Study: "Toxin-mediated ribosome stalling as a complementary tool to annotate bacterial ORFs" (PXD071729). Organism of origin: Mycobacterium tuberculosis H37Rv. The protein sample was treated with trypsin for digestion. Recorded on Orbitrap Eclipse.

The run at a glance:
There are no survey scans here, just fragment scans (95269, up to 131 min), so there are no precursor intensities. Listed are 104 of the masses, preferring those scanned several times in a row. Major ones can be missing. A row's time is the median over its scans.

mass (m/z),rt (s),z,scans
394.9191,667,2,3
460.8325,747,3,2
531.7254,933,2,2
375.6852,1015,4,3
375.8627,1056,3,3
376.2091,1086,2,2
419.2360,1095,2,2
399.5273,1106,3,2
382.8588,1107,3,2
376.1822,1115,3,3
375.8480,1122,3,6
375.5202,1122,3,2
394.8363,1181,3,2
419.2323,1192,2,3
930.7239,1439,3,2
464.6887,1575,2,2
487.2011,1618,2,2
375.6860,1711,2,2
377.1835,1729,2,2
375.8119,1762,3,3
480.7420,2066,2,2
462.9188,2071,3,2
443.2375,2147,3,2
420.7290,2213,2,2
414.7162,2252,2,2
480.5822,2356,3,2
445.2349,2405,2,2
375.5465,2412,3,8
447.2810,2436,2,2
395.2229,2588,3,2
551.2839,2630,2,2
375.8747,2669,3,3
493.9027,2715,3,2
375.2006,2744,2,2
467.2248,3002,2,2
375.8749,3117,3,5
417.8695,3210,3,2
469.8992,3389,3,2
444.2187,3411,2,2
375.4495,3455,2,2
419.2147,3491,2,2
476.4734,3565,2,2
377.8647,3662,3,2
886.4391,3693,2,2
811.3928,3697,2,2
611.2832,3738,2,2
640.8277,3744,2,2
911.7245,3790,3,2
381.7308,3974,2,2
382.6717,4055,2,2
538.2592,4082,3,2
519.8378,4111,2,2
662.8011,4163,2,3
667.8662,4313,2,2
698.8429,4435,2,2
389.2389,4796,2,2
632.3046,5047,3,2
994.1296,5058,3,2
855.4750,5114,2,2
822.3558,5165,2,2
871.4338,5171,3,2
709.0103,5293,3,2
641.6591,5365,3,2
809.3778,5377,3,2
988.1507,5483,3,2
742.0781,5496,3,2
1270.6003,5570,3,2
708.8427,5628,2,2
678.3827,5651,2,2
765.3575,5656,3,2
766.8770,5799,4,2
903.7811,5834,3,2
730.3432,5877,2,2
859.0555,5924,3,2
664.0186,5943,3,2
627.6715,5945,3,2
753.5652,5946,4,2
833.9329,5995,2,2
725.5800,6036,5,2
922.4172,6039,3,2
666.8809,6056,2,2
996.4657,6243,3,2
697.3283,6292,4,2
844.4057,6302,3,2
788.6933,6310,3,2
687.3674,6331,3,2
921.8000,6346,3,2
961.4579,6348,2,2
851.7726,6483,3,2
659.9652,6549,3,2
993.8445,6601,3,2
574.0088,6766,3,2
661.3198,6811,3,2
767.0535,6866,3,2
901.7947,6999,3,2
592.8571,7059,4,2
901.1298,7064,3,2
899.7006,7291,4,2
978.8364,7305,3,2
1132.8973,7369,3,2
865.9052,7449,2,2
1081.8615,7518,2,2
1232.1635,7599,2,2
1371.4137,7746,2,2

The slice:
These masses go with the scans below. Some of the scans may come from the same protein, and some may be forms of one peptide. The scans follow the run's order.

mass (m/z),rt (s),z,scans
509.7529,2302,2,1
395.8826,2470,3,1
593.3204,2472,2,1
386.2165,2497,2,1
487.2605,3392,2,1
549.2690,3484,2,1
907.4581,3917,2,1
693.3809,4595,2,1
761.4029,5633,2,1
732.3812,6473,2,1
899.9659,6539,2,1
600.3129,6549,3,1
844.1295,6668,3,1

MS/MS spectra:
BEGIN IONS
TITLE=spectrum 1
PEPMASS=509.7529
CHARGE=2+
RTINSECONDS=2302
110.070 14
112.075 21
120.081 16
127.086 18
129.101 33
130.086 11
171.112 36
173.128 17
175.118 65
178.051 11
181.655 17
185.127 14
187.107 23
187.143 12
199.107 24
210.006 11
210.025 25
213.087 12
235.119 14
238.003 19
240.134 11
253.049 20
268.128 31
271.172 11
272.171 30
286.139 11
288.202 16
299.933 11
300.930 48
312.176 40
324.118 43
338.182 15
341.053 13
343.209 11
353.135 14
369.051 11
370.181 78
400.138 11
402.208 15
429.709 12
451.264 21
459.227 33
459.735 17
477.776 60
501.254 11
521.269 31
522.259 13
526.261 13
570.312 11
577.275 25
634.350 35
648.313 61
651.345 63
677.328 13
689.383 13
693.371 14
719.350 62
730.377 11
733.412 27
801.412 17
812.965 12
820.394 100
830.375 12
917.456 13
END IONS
Match: TPTAAEC(cam)LR - high, 99%
Fragment ions: 171.112 = a2 | 175.118 = y1 | 199.107 = b2 | 271.172 = y2-NH3 | 288.202 = y2 | 459.227 = y8^2 | 577.275 = y4 | 648.313 = y5 | 719.350 = y6 | 820.394 = y7 | 917.456 = y8

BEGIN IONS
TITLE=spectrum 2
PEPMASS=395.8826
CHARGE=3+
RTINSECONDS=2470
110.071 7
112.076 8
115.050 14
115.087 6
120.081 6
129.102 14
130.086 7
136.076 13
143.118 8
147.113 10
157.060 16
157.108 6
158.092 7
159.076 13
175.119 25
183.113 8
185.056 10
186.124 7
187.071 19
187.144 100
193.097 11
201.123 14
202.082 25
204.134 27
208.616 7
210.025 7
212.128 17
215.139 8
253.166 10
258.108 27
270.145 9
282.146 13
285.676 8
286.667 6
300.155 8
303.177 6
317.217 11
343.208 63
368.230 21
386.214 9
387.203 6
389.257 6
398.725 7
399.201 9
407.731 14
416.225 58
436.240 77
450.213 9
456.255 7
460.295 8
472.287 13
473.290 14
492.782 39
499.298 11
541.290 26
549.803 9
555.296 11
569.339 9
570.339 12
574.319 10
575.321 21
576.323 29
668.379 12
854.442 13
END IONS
Match: SNLGELRPGSR - high, 99%
Fragment ions: 157.108 = y1-H2O | 158.092 = y1-NH3 | 159.076 = internal GE-CO | 175.119 = y1 | 185.056 = b2-NH3 | 187.071 = internal GE | 202.082 = b2 | 208.616 = y4^2 | 282.146 = internal LGE-H2O | 286.667 = y5^2 | 300.155 = internal LGE | 343.208 = y6^2 | 398.725 = y7-H2O^2 | 399.201 = y4-NH3 | 407.731 = y7^2 | 416.225 = y4 | 436.240 = y8^2 | 456.255 = internal GELR | 492.782 = y9^2 | 541.290 = y10-NH3^2 | 549.803 = y10^2 | 555.296 = y5-NH3 | 668.379 = y6-NH3 | 854.442 = y8-NH3

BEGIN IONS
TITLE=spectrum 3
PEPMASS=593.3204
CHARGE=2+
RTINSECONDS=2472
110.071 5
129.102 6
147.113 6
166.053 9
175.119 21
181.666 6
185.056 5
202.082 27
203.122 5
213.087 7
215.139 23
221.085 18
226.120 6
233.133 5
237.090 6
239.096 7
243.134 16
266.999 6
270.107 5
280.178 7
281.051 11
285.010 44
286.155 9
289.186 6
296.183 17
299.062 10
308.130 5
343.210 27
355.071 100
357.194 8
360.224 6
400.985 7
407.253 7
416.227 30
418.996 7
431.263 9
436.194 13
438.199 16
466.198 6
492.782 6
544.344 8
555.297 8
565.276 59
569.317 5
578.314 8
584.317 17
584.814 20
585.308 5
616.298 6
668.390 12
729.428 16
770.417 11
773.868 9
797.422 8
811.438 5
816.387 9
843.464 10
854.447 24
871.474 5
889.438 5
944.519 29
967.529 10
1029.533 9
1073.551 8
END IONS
The same neutral mass as scan 2, in a different charge state and at about the same time. Recurring here: that scan's b2, y1, y4, y6^2 and y9^2.
Match: SNLGELRPGSR - high, 99%
Fragment ions: 175.119 = y1 | 185.056 = b2-NH3 | 202.082 = b2 | 343.210 = y6^2 | 416.227 = y4 | 492.782 = y9^2 | 555.297 = y5-NH3 | 584.317 = precursor-H2O^2 | 584.814 = precursor-NH3^2 | 668.390 = y6-NH3 | 770.417 = b7 | 797.422 = y7-NH3 | 854.447 = y8-NH3 | 871.474 = y8 | 967.529 = y9-NH3

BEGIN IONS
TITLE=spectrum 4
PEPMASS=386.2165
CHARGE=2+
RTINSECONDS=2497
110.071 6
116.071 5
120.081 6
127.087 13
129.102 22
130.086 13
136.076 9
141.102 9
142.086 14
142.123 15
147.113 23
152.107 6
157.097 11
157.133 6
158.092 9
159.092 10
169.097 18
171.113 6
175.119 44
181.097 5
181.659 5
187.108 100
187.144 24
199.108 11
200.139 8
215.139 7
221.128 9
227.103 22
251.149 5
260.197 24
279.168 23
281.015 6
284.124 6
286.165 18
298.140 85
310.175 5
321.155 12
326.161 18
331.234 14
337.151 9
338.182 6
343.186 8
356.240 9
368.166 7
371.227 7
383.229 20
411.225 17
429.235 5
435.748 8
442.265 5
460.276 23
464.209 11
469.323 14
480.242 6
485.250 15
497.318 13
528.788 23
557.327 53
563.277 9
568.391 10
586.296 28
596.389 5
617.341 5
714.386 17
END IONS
Match: DVPEALK - high, 98%
Fragment ions: 129.102 = y1-H2O | 130.086 = y1-NH3 | 147.113 = y1 | 187.108 = a2 | 260.197 = y2 | 279.168 = y5^2 | 298.140 = internal PEA | 331.234 = y3 | 411.225 = internal PEAL | 442.265 = y4-H2O | 460.276 = y4 | 557.327 = y5
Another precursor seems to contribute: RAGVLVVSSDR, 3+, precursor 386.89. Ions: 175.119 = y1 | 464.209 = y4 | 497.318 = b5 | 563.277 = y5 | 596.389 = b6

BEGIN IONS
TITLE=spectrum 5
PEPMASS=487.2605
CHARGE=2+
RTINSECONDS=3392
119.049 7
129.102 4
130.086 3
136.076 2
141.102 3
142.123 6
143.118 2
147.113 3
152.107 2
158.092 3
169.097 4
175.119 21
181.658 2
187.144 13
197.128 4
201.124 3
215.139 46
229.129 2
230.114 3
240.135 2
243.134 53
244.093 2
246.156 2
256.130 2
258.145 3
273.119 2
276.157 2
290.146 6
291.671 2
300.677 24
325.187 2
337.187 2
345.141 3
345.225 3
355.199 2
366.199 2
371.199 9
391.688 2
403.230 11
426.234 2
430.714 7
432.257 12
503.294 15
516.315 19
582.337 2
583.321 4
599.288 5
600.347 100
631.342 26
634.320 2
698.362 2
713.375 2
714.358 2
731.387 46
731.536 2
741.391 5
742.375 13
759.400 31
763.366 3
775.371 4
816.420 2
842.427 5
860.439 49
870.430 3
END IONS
Match: IEMPASVAR - high, 99%
Fragment ions: 141.102 = internal PA-CO | 158.092 = y1-NH3 | 169.097 = internal PA | 175.119 = y1 | 215.139 = a2 | 229.129 = y2-NH3 | 240.135 = internal ASV-H2O | 243.134 = b2 | 246.156 = y2 | 256.130 = internal PAS | 258.145 = internal ASV | 291.671 = y6-H2O^2 | 300.677 = y6^2 | 345.225 = y3 | 355.199 = internal PASV | 366.199 = y7^2 | 426.234 = internal PASVA | 432.257 = y4 | 503.294 = y5 | 582.337 = y6-H2O | 583.321 = y6-NH3 | 600.347 = y6 | 713.375 = y7-H2O | 714.358 = y7-NH3 | 731.387 = y7 | 842.427 = y8-H2O
Another precursor seems to contribute: ITQDLLDR, 2+, precursor 487.27. Ions: 290.146 = y2 | 403.230 = y3 | 516.315 = y4 | 631.342 = y5 | 759.400 = y6

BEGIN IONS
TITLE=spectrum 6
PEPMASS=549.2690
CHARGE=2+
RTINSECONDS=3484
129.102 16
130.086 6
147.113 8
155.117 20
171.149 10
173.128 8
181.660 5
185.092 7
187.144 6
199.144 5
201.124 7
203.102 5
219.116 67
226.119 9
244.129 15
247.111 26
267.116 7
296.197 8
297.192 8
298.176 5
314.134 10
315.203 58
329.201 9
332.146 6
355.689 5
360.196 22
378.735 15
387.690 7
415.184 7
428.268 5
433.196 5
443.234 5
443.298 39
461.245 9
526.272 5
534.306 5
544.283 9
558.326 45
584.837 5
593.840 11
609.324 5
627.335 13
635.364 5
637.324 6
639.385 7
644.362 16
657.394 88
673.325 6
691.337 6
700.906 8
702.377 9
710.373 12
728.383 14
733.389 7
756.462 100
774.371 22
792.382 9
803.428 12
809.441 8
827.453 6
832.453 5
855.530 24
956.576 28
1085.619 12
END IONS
Match: M(ox)FTGIVEER - fairly high, 90%
Fragment ions: 267.116 = a2 | 433.196 = y3 | 627.335 = y5-H2O | 702.377 = y6 | 803.428 = y7
Another precursor seems to contribute: M(ox)VLTTETVVVDKPAK, 3+, precursor 549.64. Ions: 147.113 = y1 | 247.111 = b2 | 315.203 = y3 | 360.196 = b3 | 443.298 = y4 | 461.245 = b4 | 558.326 = y5 | 657.394 = y6 | 691.337 = b6 | 756.462 = y7 | 792.382 = b7 | 855.530 = y8 | 956.576 = y9 | 1085.619 = y10

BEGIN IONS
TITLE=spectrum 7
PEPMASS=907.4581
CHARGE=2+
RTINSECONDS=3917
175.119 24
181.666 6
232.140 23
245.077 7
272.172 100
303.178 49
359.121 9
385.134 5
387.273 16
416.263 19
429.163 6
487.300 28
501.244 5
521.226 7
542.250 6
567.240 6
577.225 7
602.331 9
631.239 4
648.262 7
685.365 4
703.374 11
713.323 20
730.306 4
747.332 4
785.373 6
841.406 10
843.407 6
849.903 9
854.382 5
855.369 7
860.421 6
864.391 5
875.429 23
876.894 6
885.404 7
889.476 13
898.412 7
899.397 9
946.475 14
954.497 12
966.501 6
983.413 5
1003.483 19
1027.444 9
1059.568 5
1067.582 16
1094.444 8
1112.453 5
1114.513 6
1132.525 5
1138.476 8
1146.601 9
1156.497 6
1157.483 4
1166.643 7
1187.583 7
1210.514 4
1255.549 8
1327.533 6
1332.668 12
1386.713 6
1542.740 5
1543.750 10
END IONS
Match: FDENAAVIIKPDNDPR - high, 99%
Fragment ions: 175.119 = y1 | 272.172 = y2 | 359.121 = internal DEN | 501.244 = y4 | 577.225 = b5 | 631.239 = b6-NH3 | 648.262 = b6 | 703.374 = y13-NH3^2 | 713.323 = y6 | 730.306 = b7-NH3 | 747.332 = b7 | 841.406 = y7 | 860.421 = b8 | 954.497 = y8 | 1067.582 = y9 | 1166.643 = y10 | 1542.740 = b14

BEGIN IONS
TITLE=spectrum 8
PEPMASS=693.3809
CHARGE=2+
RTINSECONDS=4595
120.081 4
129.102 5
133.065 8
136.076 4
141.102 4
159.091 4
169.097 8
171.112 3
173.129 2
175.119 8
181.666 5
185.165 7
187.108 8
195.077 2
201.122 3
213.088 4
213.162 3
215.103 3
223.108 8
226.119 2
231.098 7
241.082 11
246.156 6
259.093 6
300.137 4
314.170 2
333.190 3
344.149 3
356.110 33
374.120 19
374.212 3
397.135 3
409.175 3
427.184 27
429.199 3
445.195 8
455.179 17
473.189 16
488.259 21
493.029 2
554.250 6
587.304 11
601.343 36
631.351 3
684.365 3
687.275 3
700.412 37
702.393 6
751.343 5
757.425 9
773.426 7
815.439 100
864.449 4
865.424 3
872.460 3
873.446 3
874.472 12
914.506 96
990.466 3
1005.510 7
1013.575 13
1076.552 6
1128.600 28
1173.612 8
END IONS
Match: VIPAMTAAQAVASR - fairly high, 90%
Fragment ions: 175.119 = y1 | 185.165 = a2 | 213.162 = b2 | 333.190 = y3 | 587.304 = y12^2 | 631.351 = y6 | 684.365 = b7 | 702.393 = y7 | 773.426 = y8 | 874.472 = y9 | 1005.510 = y10 | 1076.552 = y11 | 1173.612 = y12
Another precursor seems to contribute: EEDVVDVINQAR, 2+, precursor 693.85. Ions: 246.156 = y2 | 259.093 = b2 | 374.120 = b3 | 374.212 = y3 | 473.189 = b4 | 488.259 = y4 | 601.343 = y5 | 700.412 = y6 | 815.439 = y7 | 914.506 = y8 | 1013.575 = y9 | 1128.600 = y10

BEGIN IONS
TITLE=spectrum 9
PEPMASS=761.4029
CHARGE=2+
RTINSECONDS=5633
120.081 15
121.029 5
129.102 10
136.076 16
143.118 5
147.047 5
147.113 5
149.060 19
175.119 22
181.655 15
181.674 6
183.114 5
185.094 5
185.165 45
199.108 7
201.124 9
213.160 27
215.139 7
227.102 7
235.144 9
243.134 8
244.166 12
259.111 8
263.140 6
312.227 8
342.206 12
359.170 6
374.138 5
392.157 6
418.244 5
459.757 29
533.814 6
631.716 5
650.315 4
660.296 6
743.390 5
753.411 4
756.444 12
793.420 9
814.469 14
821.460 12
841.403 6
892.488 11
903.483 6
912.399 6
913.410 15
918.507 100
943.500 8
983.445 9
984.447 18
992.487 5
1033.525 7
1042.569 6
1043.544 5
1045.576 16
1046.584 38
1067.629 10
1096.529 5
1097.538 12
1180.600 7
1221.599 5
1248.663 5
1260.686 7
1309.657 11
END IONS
Match: VIEFDPPTTLAYR - high, 99%
Fragment ions: 120.081 = imm(F) | 136.076 = imm(Y) | 175.119 = y1 | 185.165 = a2 | 199.108 = internal PT | 213.160 = b2 | 215.139 = internal TL | 243.134 = internal IE | 342.206 = b3 | 459.757 = y8^2 | 821.460 = y7 | 918.507 = y8 | 1033.525 = y9 | 1180.600 = y10 | 1309.657 = y11

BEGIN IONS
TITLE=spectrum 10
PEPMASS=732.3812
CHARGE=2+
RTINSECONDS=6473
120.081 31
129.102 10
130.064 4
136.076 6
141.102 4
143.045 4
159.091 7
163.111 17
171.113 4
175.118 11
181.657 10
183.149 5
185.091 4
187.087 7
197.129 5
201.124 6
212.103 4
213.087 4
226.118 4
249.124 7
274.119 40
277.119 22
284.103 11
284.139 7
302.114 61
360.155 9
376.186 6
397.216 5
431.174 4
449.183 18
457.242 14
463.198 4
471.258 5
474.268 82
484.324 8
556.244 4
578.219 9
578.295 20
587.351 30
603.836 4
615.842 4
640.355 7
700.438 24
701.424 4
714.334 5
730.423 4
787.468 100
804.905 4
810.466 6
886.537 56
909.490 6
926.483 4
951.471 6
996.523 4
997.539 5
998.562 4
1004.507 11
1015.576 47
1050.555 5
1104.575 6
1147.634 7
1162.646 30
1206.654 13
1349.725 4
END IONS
Match: DWFEVSLIPTTR - high, 99%
Fragment ions: 120.081 = imm(F) | 159.091 = imm(W) | 175.118 = y1 | 201.124 = internal SL | 249.124 = internal FE-CO | 274.119 = a2 | 277.119 = internal FE | 284.103 = b2-H2O | 302.114 = b2 | 376.186 = internal FEV | 431.174 = b3-H2O | 449.183 = b3 | 457.242 = y4-NH3 | 463.198 = internal WFE | 474.268 = y4 | 578.219 = b4 | 587.351 = y5 | 700.438 = y6 | 787.468 = y7 | 886.537 = y8 | 1015.576 = y9 | 1162.646 = y10

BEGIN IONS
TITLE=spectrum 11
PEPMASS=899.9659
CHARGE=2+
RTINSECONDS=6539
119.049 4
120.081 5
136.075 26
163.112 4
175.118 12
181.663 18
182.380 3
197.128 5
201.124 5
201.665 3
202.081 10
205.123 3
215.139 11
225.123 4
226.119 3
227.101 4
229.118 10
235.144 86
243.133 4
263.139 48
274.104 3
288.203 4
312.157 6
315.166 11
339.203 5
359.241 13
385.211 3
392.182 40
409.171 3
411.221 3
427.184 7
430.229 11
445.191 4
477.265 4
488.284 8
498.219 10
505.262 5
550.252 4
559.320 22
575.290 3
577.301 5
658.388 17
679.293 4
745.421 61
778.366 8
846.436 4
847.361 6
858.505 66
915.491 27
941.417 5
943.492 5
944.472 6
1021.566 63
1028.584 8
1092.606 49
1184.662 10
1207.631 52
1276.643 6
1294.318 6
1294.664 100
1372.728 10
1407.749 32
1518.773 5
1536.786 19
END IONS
Match: YVELSDAYLSVAEALR - high, 99%
Fragment ions: 136.075 = imm(Y) | 175.118 = y1 | 201.124 = internal LS | 215.139 = internal EL-CO | 225.123 = internal EL-H2O | 229.118 = internal VE | 235.144 = a2 | 243.133 = internal EL | 263.139 = b2 | 274.104 = internal SDA | 288.203 = y2 | 359.241 = y3 | 385.211 = internal AEAL | 392.182 = b3 | 445.191 = internal ELSD | 488.284 = y4 | 505.262 = b4 | 559.320 = y5 | 658.388 = y6 | 745.421 = y7 | 778.366 = b7 | 858.505 = y8 | 941.417 = b8 | 1021.566 = y9 | 1092.606 = y10 | 1207.631 = y11 | 1276.643 = y12-H2O | 1294.664 = y12 | 1407.749 = y13 | 1518.773 = y14-H2O | 1536.786 = y14
Another precursor seems to contribute: SNLIGMGVIPLQFPEGK, 2+, precursor 900.49. Ions: 202.081 = b2 | 315.166 = b3 | 430.229 = y4 | 577.301 = y5 | 915.491 = y8 | 1028.584 = y9 | 1184.662 = y11 | 1372.728 = y13

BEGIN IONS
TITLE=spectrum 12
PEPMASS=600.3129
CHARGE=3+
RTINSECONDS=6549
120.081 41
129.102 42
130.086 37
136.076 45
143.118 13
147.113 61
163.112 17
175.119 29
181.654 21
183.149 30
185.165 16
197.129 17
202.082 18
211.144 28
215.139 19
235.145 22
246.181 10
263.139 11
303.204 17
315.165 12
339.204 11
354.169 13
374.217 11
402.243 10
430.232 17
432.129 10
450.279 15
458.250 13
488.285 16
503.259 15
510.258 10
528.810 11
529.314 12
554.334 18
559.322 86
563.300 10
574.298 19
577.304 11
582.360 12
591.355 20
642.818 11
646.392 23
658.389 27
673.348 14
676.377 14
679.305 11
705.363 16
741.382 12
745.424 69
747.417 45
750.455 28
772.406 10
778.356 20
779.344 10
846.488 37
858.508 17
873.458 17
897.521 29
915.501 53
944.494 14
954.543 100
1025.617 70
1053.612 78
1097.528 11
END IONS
The same neutral mass as scan 11, at another charge and at about the same time. Recurring here: that scan's b2, b7, y1, y4, y5, y6, y7 and y8.
Match: YVELSDAYLSVAEALR - high, 99%
Fragment ions: 136.076 = imm(Y) | 175.119 = y1 | 235.145 = a2 | 263.139 = b2 | 488.285 = y4 | 559.322 = y5 | 574.298 = b5-H2O | 658.389 = y6 | 745.424 = y7 | 778.356 = b7 | 858.508 = y8
Another precursor seems to contribute: SNLIGMGVIPLQFPEGK, 3+, precursor 600.66. Ions: 147.113 = y1 | 202.082 = b2 | 315.165 = b3 | 430.232 = y4 | 705.363 = y6 | 772.406 = b8 | 915.501 = y8

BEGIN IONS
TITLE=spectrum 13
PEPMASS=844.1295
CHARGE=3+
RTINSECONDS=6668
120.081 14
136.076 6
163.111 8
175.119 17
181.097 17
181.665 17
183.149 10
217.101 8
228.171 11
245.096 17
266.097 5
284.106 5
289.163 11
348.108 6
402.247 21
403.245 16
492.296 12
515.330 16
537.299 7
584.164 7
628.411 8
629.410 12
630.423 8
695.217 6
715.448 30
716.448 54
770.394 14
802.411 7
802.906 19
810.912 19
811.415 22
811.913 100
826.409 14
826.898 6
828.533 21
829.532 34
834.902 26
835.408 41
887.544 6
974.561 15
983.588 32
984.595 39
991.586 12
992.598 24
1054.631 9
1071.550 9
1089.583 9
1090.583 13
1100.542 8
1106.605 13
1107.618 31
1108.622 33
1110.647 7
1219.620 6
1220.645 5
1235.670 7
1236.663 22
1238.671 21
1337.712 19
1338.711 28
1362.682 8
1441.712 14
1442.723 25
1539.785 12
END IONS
Match: none found

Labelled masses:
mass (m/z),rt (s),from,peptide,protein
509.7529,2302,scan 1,TPTAAEC(cam)LR,Glycosyltransferase involved in cell wall biogenesis (O06406)
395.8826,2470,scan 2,SNLGELRPGSR,ribE
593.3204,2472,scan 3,SNLGELRPGSR,ribE
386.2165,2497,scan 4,DVPEALK,pyrG
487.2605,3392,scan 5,IEMPASVAR,ribE
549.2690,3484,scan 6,M(ox)FTGIVEER,ribE
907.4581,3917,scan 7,FDENAAVIIKPDNDPR,rplN
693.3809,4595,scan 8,VIPAMTAAQAVASR,cobIJ
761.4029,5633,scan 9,VIEFDPPTTLAYR,Cyclase (I6X666)
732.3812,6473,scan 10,DWFEVSLIPTTR,ribE
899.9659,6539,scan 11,YVELSDAYLSVAEALR,pyrG
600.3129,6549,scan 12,YVELSDAYLSVAEALR,pyrG
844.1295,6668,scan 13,unlabelled,-

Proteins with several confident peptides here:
- Scans 2, 3, 5, 6 and 10: 4 peptides of Riboflavin synthase (ribE, P9WK35). These scans cover residues 1-9, 71-81, 123-131 and 157-168 of its 201 residues.
- Scans 4, 11 and 12: 2 peptides of CTP synthase (pyrG, P9WHK7). These scans cover residues 227-233 and 310-325 of its 586 residues.